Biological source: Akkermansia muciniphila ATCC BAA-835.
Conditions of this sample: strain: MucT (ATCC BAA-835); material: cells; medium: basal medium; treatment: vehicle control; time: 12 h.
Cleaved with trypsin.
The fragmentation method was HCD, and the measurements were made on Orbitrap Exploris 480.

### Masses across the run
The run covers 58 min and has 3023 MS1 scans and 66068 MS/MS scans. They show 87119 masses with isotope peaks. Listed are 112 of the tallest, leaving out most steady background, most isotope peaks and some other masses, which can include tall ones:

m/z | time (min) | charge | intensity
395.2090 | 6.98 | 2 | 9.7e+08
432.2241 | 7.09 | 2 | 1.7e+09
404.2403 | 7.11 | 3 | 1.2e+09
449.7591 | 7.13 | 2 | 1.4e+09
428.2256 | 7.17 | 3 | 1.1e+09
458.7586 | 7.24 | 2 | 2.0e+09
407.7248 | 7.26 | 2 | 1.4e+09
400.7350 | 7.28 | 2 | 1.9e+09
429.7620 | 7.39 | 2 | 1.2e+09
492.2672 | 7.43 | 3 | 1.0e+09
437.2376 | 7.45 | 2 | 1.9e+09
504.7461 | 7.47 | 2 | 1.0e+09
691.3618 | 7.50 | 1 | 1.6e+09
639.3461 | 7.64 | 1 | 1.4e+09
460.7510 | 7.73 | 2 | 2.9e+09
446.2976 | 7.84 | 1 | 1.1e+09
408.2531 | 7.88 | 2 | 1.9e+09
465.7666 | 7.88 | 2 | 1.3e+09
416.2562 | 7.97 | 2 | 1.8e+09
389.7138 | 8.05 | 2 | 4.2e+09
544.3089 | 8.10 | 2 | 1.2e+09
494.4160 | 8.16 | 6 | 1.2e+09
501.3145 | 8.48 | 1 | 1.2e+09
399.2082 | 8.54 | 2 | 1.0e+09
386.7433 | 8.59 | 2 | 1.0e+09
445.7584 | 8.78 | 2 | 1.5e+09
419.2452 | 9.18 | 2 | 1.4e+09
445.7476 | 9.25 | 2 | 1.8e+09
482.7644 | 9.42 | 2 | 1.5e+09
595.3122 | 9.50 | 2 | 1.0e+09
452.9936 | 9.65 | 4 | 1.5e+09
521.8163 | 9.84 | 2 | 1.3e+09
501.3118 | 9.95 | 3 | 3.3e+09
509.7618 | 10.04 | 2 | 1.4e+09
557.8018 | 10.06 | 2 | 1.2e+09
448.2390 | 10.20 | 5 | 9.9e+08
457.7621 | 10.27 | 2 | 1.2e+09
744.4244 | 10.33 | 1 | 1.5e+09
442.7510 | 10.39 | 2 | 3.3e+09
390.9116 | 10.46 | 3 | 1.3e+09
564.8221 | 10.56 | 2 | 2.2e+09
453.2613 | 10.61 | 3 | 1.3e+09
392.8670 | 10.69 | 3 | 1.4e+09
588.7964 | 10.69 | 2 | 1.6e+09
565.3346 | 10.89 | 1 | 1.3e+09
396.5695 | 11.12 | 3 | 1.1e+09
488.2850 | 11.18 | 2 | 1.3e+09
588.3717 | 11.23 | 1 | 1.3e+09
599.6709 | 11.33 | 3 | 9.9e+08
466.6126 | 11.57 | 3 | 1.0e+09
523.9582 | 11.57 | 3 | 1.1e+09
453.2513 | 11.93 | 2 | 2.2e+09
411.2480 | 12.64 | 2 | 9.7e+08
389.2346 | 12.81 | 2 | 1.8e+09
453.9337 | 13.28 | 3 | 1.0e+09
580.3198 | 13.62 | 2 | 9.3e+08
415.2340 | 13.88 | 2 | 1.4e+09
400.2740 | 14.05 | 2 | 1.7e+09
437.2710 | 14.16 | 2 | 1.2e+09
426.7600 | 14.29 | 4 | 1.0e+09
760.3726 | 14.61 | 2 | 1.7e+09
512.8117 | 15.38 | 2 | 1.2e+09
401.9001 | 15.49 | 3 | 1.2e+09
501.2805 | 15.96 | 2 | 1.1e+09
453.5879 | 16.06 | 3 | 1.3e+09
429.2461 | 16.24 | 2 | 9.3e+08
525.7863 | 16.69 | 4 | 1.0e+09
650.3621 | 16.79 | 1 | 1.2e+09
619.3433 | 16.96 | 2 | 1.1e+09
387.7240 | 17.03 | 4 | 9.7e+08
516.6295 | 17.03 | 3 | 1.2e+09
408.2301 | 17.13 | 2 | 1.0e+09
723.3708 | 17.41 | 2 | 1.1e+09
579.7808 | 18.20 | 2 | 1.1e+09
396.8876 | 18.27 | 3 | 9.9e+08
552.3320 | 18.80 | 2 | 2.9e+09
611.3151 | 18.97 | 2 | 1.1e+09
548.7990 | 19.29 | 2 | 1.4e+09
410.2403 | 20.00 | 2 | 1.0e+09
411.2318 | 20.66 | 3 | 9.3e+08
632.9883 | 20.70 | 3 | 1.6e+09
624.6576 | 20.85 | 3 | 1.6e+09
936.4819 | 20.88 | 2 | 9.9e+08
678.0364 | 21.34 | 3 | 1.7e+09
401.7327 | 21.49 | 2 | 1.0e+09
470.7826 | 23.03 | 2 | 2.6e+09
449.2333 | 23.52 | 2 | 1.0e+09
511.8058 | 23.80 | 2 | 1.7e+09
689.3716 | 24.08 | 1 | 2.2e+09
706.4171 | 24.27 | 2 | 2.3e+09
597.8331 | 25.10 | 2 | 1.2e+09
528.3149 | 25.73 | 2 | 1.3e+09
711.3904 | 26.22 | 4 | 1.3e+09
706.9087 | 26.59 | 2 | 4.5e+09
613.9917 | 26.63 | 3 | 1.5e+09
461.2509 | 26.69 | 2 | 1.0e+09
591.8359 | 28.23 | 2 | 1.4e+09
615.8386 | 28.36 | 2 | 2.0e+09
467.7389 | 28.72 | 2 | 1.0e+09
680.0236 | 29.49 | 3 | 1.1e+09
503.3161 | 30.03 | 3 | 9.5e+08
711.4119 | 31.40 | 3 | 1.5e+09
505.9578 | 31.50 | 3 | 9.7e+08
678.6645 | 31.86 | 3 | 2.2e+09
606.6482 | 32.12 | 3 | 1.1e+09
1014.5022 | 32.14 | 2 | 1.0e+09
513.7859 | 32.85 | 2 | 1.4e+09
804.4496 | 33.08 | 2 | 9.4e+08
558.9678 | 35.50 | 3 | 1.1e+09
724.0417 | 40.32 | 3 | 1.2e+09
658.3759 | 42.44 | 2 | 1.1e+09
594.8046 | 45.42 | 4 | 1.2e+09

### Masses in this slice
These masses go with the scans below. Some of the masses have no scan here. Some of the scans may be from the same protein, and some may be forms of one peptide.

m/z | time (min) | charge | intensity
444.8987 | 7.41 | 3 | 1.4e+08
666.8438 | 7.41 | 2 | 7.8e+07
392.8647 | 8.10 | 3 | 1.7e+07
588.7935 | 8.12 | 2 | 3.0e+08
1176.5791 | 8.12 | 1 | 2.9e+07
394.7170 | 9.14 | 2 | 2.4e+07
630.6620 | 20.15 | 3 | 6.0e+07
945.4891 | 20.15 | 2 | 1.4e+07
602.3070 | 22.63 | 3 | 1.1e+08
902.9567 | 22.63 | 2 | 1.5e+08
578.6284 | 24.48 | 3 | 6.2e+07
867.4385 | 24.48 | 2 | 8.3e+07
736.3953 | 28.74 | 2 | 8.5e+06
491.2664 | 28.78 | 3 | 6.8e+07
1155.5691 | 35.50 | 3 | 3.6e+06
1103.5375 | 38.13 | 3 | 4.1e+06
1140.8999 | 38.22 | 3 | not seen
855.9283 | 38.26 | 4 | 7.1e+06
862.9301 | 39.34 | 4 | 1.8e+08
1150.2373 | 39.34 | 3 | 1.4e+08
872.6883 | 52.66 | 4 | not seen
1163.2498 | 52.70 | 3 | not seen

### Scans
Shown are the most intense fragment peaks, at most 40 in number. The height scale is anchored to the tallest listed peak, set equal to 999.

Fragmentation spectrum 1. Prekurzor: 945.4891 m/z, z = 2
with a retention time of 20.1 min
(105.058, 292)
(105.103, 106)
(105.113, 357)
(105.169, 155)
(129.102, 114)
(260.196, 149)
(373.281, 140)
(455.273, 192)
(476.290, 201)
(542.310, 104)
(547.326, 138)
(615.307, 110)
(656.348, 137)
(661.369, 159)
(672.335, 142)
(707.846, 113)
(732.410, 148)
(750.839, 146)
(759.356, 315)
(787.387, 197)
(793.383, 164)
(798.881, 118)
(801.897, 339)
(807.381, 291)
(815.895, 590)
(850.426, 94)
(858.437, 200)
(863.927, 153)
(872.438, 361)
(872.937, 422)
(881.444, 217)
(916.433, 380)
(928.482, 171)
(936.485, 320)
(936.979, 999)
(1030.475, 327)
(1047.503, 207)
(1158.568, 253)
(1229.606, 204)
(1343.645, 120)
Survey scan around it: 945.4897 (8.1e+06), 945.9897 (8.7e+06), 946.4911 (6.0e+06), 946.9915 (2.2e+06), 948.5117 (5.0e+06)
Best candidate: RGQISNMENKANACILK
Estimated confidence: 0.99
Protein: Elongation factor G (fusA, B2UMU2)
Peaks accounted for: y2 = 260.196, y3 = 373.281, y4 = 476.290, y5 = 547.326, y6 = 661.369, y7 = 732.410, b4 = 455.273, b5 = 542.310, b6 = 656.348, b7 = 787.387, b8 = 916.433, b9 = 1030.475, b10 = 1158.568, b11 = 1229.606, b11^2 = 615.307, b12 = 1343.645, b12^2 = 672.335, b13^2 = 707.846, b14^2 = 759.356, b15^2 = 815.895, b16^2 = 872.438, y1-H2O = 129.102, y16-H2O^2 = 858.437, b14-NH3^2 = 750.839, b15-NH3^2 = 807.381, b16-NH3^2 = 863.927, precursor-H2O^2 = 936.485, precursor-NH3^2 = 936.979, b16^2 isotope = 872.937

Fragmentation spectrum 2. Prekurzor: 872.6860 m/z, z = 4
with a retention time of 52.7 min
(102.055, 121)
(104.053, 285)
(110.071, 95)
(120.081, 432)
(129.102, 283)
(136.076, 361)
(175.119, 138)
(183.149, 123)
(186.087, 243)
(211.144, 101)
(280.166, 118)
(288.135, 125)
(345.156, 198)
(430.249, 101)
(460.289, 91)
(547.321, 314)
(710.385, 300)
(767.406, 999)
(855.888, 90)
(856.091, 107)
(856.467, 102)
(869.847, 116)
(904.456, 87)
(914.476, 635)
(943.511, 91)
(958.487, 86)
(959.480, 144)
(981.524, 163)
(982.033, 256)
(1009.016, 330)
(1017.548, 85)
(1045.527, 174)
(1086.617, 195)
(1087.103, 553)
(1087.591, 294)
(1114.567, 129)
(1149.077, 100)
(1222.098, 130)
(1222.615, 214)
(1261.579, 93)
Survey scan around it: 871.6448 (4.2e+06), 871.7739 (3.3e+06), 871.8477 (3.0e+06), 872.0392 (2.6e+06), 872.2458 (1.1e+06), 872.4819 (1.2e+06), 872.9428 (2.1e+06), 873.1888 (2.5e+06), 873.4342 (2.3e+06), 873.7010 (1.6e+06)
Best candidate: GQISNMENKANACILKAMVPLSEMFGYSTAIR
Estimated confidence: 0.90
Protein: Elongation factor G (fusA, B2UMU2)
Peaks accounted for: y1 = 175.119, y4 = 460.289, y5 = 547.321, y6 = 710.385, y7 = 767.406, y8 = 914.476, y9 = 1045.527, y11 = 1261.579, b2 = 186.087, b18^2 = 959.480, b19^2 = 1009.016, b23^2 = 1222.098, b22-NH3^2 = 1149.077, int. PL-CO = 183.149, int. PL = 211.144, int. KAMV = 430.249, imm(E) = 102.055, imm(M) = 104.053, imm(F) = 120.081, imm(Y) = 136.076

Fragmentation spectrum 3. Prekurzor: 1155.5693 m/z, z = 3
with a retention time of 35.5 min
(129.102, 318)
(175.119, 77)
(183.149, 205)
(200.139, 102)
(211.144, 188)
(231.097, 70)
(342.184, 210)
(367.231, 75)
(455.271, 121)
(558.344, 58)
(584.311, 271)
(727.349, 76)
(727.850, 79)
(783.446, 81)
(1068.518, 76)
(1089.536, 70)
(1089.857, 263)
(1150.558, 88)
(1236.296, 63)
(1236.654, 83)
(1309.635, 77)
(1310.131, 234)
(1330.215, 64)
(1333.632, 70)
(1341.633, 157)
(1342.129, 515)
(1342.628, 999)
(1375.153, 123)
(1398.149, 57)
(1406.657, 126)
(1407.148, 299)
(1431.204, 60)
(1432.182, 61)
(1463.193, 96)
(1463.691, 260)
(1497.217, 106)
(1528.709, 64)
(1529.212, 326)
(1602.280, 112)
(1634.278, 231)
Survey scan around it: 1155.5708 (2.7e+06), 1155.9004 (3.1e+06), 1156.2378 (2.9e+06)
Best candidate: AKPIMLEPIMSVEASTPTDYQGDIM[Oxidation]GDLNRR
Estimated confidence: 0.55
Other possibilities: AKPIMLEPIM[Oxidation]SVEASTPTDYQGDIMGDLNRR, 0.05
Localization is not certain.
Protein: Elongation factor G (fusA, B2UMU2), if the peptide is right
Peaks accounted for, assuming the first: y1 = 175.119, y4 = 558.344, y12^2 = 727.349, y24^2 = 1341.633, b2 = 200.139, b7 = 783.446, y24-CH4SO^2 = 1309.635, y12^2 isotope = 727.850, y24-CH4SO^2 isotope = 1310.131

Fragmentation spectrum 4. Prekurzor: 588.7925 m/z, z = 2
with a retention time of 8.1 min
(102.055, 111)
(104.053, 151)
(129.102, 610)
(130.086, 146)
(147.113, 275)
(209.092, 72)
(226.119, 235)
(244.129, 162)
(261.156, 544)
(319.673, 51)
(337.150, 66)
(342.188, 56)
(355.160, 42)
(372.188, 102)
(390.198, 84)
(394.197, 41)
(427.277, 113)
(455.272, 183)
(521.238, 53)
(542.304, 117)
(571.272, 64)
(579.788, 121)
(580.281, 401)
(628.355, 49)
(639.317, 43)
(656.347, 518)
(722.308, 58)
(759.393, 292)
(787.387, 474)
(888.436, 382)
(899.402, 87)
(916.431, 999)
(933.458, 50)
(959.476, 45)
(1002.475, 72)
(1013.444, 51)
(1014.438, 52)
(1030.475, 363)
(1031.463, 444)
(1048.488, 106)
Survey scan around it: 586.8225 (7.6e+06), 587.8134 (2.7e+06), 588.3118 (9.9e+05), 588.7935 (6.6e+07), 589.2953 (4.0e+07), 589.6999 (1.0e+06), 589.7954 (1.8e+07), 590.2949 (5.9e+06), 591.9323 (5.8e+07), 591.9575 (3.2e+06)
Relative to scan 1, the neutral mass is about 713.39 Da lighter. Shared peaks include scan 1's b4, b5, b6, b7, b8 and b9.
Best candidate: RGQISNMENK
Estimated confidence: 0.99
Protein: Elongation factor G (fusA, B2UMU2)
Peaks accounted for: y1 = 147.113, y2 = 261.156, y3 = 390.198, y4 = 521.238, y6 = 722.308, b3 = 342.188, b4 = 455.272, b5 = 542.304, b6 = 656.347, b7 = 787.387, b7^2 = 394.197, b8 = 916.431, b9 = 1030.475, y1-H2O = 129.102, y1-NH3 = 130.086, y2-NH3 = 244.129, y3-H2O = 372.188, y9-H2O = 1002.475, b6-NH3 = 639.317, b6-H2O^2 = 319.673, b8-NH3 = 899.402, b9-NH3 = 1013.444, a4 = 427.277, a6 = 628.355, a7 = 759.393, a8 = 888.436, precursor-H2O^2 = 579.788, precursor-NH3^2 = 580.281, imm(E) = 102.055, imm(M) = 104.053

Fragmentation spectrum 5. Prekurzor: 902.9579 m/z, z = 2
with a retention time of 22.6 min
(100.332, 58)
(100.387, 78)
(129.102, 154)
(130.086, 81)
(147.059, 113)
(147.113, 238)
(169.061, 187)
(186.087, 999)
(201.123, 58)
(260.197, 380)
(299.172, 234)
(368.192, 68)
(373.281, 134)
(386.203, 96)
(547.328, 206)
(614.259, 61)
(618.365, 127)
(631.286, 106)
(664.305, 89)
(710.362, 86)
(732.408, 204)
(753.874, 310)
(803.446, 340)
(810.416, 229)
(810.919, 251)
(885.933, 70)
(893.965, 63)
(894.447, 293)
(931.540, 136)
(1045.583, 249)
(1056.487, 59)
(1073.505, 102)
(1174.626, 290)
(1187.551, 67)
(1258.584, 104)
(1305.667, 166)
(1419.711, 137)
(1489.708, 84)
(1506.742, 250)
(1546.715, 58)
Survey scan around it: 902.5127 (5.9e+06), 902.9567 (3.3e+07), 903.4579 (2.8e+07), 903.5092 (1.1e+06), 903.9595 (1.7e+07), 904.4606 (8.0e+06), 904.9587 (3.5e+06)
Relative to scan 1, this peptide measures about 85.06 Da lighter. The peaks in common include scan 1's y2 and y3. Shifted by that mass: scan 1's b10 to 1073.505, b12 to 1258.584.
Best candidate: GQISNMENKANAC[Propionamide]ILK
Estimated confidence: 0.90
Protein: Elongation factor G (fusA, B2UMU2)
Peaks accounted for: y1 = 147.113, y2 = 260.197, y3 = 373.281, y4 = 547.328, y5 = 618.365, y6 = 732.408, y7 = 803.446, y8 = 931.540, y9 = 1045.583, y10 = 1174.626, y11 = 1305.667, y12 = 1419.711, y12^2 = 710.362, y13 = 1506.742, y13^2 = 753.874, y14^2 = 810.416, b2 = 186.087, b3 = 299.172, b4 = 386.203, b6 = 631.286, b10 = 1073.505, b11 = 1187.551, b12 = 1258.584, y1-H2O = 129.102, y1-NH3 = 130.086, y13-NH3 = 1489.708, b2-NH3 = 169.061, b4-H2O = 368.192, b6-NH3 = 614.259, b10-NH3 = 1056.487, precursor-NH3^2 = 894.447, int. IS = 201.123, y14^2 isotope = 810.919

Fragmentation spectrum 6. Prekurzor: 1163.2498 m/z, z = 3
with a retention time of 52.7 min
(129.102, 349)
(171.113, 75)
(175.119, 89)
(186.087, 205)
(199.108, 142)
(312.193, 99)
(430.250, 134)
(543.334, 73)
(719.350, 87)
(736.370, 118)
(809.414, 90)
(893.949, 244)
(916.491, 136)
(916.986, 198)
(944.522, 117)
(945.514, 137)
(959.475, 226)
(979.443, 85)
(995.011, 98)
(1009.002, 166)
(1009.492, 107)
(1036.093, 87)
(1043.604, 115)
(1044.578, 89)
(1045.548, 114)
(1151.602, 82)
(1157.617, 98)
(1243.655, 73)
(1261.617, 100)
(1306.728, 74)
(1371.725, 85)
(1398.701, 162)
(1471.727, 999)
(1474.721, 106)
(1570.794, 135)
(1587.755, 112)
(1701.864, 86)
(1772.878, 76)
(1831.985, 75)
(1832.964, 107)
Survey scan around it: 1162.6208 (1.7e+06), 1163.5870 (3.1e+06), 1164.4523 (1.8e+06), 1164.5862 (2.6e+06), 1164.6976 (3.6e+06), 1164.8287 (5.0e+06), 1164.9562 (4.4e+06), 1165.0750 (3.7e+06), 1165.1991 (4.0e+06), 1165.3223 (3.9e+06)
The same neutral mass as scan 2, in a different charge state and at about the same time. The peaks in common include that scan's b2, b18^2, b19^2 and y1.
Best candidate: GQISNMENKANACILKAMVPLSEMFGYSTAIR
Estimated confidence: 0.90
Protein: Elongation factor G (fusA, B2UMU2)
Peaks accounted for: y1 = 175.119, y13 = 1471.727, y13^2 = 736.370, y14 = 1570.794, y15 = 1701.864, y16 = 1772.878, y23^2 = 1243.655, b2 = 186.087, b15 = 1587.755, b17^2 = 893.949, b18^2 = 959.475, b19^2 = 1009.002, int. KAMV = 430.250

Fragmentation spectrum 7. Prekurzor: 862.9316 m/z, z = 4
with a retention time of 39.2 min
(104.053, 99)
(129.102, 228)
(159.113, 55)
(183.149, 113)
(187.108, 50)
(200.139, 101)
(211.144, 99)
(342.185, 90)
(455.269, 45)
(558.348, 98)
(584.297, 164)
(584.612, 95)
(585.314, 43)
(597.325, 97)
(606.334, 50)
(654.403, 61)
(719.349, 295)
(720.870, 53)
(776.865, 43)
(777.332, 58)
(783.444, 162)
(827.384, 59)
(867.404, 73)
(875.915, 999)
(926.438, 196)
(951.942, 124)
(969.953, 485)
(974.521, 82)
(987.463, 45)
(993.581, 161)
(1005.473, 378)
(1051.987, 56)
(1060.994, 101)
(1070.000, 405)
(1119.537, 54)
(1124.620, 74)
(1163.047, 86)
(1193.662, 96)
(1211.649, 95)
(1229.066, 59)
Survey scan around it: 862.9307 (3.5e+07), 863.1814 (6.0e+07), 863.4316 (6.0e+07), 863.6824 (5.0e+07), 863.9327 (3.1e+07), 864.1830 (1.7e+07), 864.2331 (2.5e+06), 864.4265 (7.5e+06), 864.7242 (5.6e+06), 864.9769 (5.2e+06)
Best candidate: AKPIMLEPIMSVEASTPTDYQGDIMGDLNRR
Estimated confidence: 0.99
Protein: Elongation factor G (fusA, B2UMU2)
Peaks accounted for: y4 = 558.348, y8 = 974.521, y12^2 = 719.349, y13^2 = 776.865, y14^2 = 827.384, y15^2 = 875.915, y16^2 = 926.438, y17^2 = 969.953, y18^2 = 1005.473, y19^2 = 1070.000, y20^2 = 1119.537, y21^2 = 1163.047, b2 = 200.139, b6 = 654.403, b7 = 783.444, b9 = 993.581, b10 = 1124.620, b11 = 1211.649, b11^2 = 606.334, y15-NH3^2 = 867.404, y19-H2O^2 = 1060.994, b11-H2O^2 = 597.325, int. SV-CO = 159.113, int. PI-CO = 183.149, int. SV = 187.108, int. PI = 211.144, int. PIM = 342.185, int. PIML = 455.269, imm(M) = 104.053

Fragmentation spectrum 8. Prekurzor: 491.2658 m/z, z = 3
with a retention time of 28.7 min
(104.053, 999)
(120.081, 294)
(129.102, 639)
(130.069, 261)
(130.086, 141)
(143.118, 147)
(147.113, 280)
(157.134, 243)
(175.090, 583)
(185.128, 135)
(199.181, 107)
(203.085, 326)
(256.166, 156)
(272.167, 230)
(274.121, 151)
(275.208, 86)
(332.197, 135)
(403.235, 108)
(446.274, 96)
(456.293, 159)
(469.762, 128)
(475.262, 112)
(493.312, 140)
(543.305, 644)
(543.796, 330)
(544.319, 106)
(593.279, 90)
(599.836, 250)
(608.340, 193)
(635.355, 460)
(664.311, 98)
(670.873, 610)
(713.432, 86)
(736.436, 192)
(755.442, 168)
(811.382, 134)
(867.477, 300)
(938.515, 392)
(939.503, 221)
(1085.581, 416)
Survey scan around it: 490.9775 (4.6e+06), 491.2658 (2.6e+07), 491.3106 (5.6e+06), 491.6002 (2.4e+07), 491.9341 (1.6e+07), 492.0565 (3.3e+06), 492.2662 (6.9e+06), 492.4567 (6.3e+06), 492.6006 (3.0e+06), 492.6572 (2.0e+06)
Best candidate: MAAIFAMKDAFKK
Estimated confidence: 0.99
Protein: Elongation factor G (fusA, B2UMU2)
Peaks accounted for: y1 = 147.113, y2 = 275.208, y4 = 493.312, y5 = 608.340, y6 = 736.436, y7 = 867.477, y8 = 938.515, y8^2 = 469.762, y9 = 1085.581, y10^2 = 599.836, y11^2 = 635.355, y12^2 = 670.873, b2 = 203.085, b3 = 274.121, y1-H2O = 129.102, y1-NH3 = 130.086, a2 = 175.090, int. AI-CO = 157.134, int. AI = 185.128, int. AAI = 256.166, int. AIF = 332.197, int. AAIF = 403.235, imm(M) = 104.053, imm(F) = 120.081

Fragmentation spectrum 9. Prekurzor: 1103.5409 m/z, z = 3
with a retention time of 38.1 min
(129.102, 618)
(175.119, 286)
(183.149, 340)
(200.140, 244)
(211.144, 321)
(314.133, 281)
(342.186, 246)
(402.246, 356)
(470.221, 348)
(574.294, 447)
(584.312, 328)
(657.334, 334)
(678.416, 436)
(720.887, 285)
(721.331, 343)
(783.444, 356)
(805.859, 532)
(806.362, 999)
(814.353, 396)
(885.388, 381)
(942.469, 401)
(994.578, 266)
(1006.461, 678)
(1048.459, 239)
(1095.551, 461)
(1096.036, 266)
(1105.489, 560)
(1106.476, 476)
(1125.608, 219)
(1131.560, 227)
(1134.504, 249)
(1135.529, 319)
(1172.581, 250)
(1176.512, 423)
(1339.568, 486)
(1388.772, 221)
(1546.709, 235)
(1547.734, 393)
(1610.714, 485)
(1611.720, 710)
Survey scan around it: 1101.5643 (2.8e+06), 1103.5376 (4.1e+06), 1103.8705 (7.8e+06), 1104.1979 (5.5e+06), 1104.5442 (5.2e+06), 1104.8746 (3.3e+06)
Relative to scan 7, the neutral mass is about 140.10 Da lighter. The peaks in common include scan 7's b2 and b7. Shifted by that mass, divided by the ion's charge: that scan's y15^2 to 805.859 (y14^2 here).
Best candidate: AKPIMLEPIMSVEASTPTDYQGDIM[Oxidation]GDLNR
Estimated confidence: 0.90
Protein: Elongation factor G (fusA, B2UMU2)
Peaks accounted for: y1 = 175.119, y3 = 402.246, y5 = 574.294, y6 = 721.331, y9 = 1006.461, y14 = 1610.714, y14^2 = 805.859, b2 = 200.140, b7 = 783.444, y6-CH4SO = 657.334, y9-CH4SO = 942.469, y28-NH3^2 = 1546.709, int. PTD = 314.133, int. PIM = 342.186, int. PIMLE = 584.312, y14^2 isotope = 806.362, y14 isotope = 1611.720

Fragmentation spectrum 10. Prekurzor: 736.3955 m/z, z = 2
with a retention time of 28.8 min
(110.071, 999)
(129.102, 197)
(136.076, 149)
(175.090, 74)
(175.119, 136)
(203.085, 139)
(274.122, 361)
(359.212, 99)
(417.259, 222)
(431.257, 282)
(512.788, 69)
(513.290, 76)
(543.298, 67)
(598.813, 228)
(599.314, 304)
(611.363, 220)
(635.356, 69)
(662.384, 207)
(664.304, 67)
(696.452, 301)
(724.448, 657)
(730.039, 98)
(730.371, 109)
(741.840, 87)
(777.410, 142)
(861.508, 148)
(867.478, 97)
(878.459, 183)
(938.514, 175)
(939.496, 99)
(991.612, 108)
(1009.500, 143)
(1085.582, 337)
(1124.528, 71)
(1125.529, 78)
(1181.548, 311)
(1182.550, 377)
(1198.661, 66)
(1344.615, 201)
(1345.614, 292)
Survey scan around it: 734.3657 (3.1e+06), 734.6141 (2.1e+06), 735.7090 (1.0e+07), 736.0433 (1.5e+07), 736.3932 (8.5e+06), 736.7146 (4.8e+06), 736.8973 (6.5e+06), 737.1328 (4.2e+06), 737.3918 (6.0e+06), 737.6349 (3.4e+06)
The same neutral mass as scan 8, in a different charge state and at about the same time. The peaks in common include scan 8's b2, b3, y7, y8, y9 and y11^2.
Best candidate: MAAIFAMKDAFKK
Estimated confidence: 0.90
Protein: Elongation factor G (fusA, B2UMU2)
Peaks accounted for: y7 = 867.478, y8 = 938.514, y9 = 1085.582, y9^2 = 543.298, y10 = 1198.661, y11^2 = 635.356, b2 = 203.085, b3 = 274.122, y1-H2O = 129.102, a2 = 175.090
Likely co-fragmented peptide: NRLINLHYGDMTDSSSLIR (3+, m/z 735.71): y1 = 175.119, b5 = 611.363, y6 = 662.384, b6 = 724.448, y7 = 777.410, b7 = 861.508, y8 = 878.459, y9 = 1009.500, y10 = 1124.528, y11 = 1181.548, y12 = 1344.615

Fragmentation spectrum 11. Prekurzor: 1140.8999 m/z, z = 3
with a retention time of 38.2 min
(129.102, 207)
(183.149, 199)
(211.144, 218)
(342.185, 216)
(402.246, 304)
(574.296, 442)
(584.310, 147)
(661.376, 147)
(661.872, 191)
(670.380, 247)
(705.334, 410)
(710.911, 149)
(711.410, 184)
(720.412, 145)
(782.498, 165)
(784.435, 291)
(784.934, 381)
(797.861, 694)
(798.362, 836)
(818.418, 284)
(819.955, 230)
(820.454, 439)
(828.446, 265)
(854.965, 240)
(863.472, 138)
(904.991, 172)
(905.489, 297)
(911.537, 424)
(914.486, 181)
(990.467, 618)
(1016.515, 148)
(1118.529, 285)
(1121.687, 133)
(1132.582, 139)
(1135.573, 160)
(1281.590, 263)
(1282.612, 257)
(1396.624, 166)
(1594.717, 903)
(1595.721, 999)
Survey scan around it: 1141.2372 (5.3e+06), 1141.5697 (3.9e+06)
Compared with scan 9, the neutral mass is about 112.08 Da heavier. The peaks in common include that scan's y3 and y5. Shifted by that mass: that scan's y9 to 1118.529 (y10 here).
Best candidate: KAKPIMLEPIMSVEASTPTDYQGDIMGDLNR
Estimated confidence: 0.99
Protein: Elongation factor G (fusA, B2UMU2)
Peaks accounted for: y3 = 402.246, y5 = 574.296, y6 = 705.334, y7 = 818.418, y9 = 990.467, y10 = 1118.529, y11 = 1281.590, y12 = 1396.624, y14 = 1594.717, y14^2 = 797.861, b7 = 782.498, b8 = 911.537, b10 = 1121.687, b12^2 = 670.380, b14^2 = 784.435, b15^2 = 819.955, b16^2 = 863.472, b12-H2O^2 = 661.376, b12-NH3^2 = 661.872, b13-H2O^2 = 710.911, b16-NH3^2 = 854.965, b17-H2O^2 = 904.991, b17-NH3^2 = 905.489, int. PI-CO = 183.149, int. PI = 211.144, int. PIM = 342.185, int. PIMLE = 584.310, b13-H2O^2 isotope = 711.410, b14^2 isotope = 784.934, y14^2 isotope = 798.362, b15^2 isotope = 820.454, y14 isotope = 1595.721

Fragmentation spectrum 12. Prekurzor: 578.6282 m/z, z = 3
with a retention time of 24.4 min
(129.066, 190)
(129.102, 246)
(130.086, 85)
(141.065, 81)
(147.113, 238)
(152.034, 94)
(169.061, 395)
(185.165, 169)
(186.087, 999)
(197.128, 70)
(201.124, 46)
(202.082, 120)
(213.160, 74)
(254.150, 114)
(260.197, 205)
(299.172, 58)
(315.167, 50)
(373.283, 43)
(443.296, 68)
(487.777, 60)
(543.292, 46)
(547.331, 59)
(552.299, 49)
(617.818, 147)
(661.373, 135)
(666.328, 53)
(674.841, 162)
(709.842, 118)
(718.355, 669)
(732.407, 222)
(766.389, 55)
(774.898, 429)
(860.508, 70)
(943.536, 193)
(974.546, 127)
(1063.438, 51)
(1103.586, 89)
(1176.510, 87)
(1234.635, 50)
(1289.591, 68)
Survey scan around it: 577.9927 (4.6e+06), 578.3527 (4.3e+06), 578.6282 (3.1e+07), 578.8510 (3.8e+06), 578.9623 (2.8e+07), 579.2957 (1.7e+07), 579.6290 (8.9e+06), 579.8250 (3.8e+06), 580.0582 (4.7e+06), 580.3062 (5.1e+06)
Compared with scan 5, the neutral mass is about 71.04 Da lighter. Shared peaks include scan 5's b2, b3, y1, y2 and y3. Shifted by that mass: scan 5's y5 to 547.331, y6 to 661.373, y7 to 732.407, y8 to 860.508, y9 to 974.546.
Best candidate: GQISNMENKANACILK
Estimated confidence: 0.99
Protein: Elongation factor G (fusA, B2UMU2)
Peaks accounted for: y1 = 147.113, y2 = 260.197, y3 = 373.283, y5 = 547.331, y6 = 661.373, y7 = 732.407, y8 = 860.508, y9 = 974.546, y9^2 = 487.777, y10 = 1103.586, y10^2 = 552.299, y11 = 1234.635, y11^2 = 617.818, y12^2 = 674.841, y13^2 = 718.355, y14^2 = 774.898, b2 = 186.087, b3 = 299.172, y1-H2O = 129.102, y1-NH3 = 130.086, y10-H2O^2 = 543.292, y12-NH3^2 = 666.328, y13-NH3^2 = 709.842, y14-NH3^2 = 766.389, b2-NH3 = 169.061, int. IS = 201.124, int. SN = 202.082, int. ISN = 315.167

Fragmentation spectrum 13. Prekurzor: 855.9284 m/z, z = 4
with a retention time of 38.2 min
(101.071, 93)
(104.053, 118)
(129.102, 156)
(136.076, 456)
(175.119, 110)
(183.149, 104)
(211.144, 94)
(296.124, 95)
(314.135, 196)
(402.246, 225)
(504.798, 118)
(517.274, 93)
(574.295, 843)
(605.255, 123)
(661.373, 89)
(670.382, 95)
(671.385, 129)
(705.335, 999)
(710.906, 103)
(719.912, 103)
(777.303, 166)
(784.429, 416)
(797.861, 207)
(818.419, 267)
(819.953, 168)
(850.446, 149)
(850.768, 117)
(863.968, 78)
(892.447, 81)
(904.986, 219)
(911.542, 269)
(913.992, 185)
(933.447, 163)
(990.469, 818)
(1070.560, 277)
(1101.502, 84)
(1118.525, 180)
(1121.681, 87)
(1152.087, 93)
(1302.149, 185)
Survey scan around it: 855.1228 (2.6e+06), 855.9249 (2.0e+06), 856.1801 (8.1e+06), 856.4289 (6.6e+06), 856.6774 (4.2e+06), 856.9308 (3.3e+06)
Same neutral mass as scan 11, at another charge and at about the same time. The peaks in common include scan 11's b15^2, y3, y5, y6, y7, y9, y10 and y14^2.
Best candidate: KAKPIMLEPIMSVEASTPTDYQGDIMGDLNR
Estimated confidence: 0.99
Protein: Elongation factor G (fusA, B2UMU2)
Peaks accounted for: y1 = 175.119, y3 = 402.246, y4 = 517.274, y5 = 574.295, y6 = 705.335, y7 = 818.419, y8 = 933.447, y9 = 990.469, y10 = 1118.525, y14^2 = 797.861, b8 = 911.542, b9^2 = 504.798, b10 = 1121.681, b12^2 = 670.382, b13^2 = 719.912, b14^2 = 784.429, b15^2 = 819.953, b17^2 = 913.992, b20^2 = 1070.560, b21^2 = 1152.087, b24^2 = 1302.149, y10-NH3 = 1101.502, b12-H2O^2 = 661.373, b13-H2O^2 = 710.906, b17-H2O^2 = 904.986, int. PI-CO = 183.149, int. PI = 211.144, int. PTD-H2O = 296.124, int. PTD = 314.135, int. PTDYQ = 605.255, imm(Q) = 101.071, imm(M) = 104.053, imm(Y) = 136.076

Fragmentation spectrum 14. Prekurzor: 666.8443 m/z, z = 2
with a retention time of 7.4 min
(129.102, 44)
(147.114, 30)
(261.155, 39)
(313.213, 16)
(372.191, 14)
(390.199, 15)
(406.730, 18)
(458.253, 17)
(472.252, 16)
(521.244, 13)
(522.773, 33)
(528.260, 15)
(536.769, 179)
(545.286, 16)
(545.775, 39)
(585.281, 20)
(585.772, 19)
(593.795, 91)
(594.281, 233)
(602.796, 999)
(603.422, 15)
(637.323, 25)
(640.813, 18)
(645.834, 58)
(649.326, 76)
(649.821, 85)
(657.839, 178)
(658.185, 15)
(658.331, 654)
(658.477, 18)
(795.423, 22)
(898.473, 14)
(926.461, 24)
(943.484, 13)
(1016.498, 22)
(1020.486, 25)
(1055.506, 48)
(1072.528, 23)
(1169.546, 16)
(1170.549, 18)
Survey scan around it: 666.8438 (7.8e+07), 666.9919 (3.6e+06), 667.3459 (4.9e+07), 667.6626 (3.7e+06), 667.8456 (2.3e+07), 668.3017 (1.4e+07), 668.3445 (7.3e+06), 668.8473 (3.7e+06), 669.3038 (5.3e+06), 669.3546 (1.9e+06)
Relative to scan 4, the neutral mass is about 156.10 Da heavier. The peaks in common include that scan's y1, y2, y3 and y4. Moved by the same mass, divided by the ion's charge: that scan's b7 to 943.484 (b8 here), b7^2 to 472.252 (b8^2 here), b8 to 1072.528 (b9 here).
Best candidate: RRGQISNMENK
Estimated confidence: 0.99
Protein: Elongation factor G (fusA, B2UMU2)
Peaks accounted for: y1 = 147.114, y2 = 261.155, y3 = 390.199, y4 = 521.244, y9 = 1020.486, b2 = 313.213, b7^2 = 406.730, b8 = 943.484, b8^2 = 472.252, b9 = 1072.528, b9^2 = 536.769, b10^2 = 593.795, y1-H2O = 129.102, y3-H2O = 372.191, b7-NH3 = 795.423, b8-NH3 = 926.461, b9-NH3 = 1055.506, b9-NH3^2 = 528.260, b10-NH3 = 1169.546, b10-NH3^2 = 585.281, precursor-H2O^2 = 657.839, precursor-NH3^2 = 658.331, b10-NH3 isotope = 1170.549

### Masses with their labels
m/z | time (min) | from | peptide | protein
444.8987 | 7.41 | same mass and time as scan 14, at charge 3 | RRGQISNMENK | fusA
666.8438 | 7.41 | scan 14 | RRGQISNMENK | fusA
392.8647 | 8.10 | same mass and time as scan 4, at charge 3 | RGQISNMENK | fusA
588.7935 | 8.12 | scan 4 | RGQISNMENK | fusA
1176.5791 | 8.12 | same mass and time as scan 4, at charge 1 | RGQISNMENK | fusA
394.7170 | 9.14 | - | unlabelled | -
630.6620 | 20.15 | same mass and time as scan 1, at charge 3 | RGQISNMENKANACILK | fusA
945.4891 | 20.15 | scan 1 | RGQISNMENKANACILK | fusA
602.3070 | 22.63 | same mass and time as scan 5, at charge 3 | GQISNMENKANAC[Propionamide]ILK | fusA
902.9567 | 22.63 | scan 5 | GQISNMENKANAC[Propionamide]ILK | fusA
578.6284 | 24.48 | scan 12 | GQISNMENKANACILK | fusA
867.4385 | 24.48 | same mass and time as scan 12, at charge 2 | GQISNMENKANACILK | fusA
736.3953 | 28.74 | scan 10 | MAAIFAMKDAFKK | fusA
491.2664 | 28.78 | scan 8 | MAAIFAMKDAFKK | fusA
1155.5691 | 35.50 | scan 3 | AKPIMLEPIMSVEASTPTDYQGDIM[Oxidation]GDLNRR (uncertain) | fusA, if the peptide is right
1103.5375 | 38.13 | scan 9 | AKPIMLEPIMSVEASTPTDYQGDIM[Oxidation]GDLNR | fusA
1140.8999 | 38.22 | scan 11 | KAKPIMLEPIMSVEASTPTDYQGDIMGDLNR | fusA
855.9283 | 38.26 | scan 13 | KAKPIMLEPIMSVEASTPTDYQGDIMGDLNR | fusA
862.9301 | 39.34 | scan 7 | AKPIMLEPIMSVEASTPTDYQGDIMGDLNRR | fusA
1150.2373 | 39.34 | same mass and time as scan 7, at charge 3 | AKPIMLEPIMSVEASTPTDYQGDIMGDLNRR | fusA
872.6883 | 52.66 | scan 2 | GQISNMENKANACILKAMVPLSEMFGYSTAIR | fusA
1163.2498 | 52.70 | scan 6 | GQISNMENKANACILKAMVPLSEMFGYSTAIR | fusA

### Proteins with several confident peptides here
- Scans 1, 2, 4, 5, 6, 7, 8, 9, 10, 11, 12, 13 and 14: 9 peptides of Elongation factor G (fusA, B2UMU2). These scans cover residues 606-682 of its 715 residues. Scan 3 may belong here too.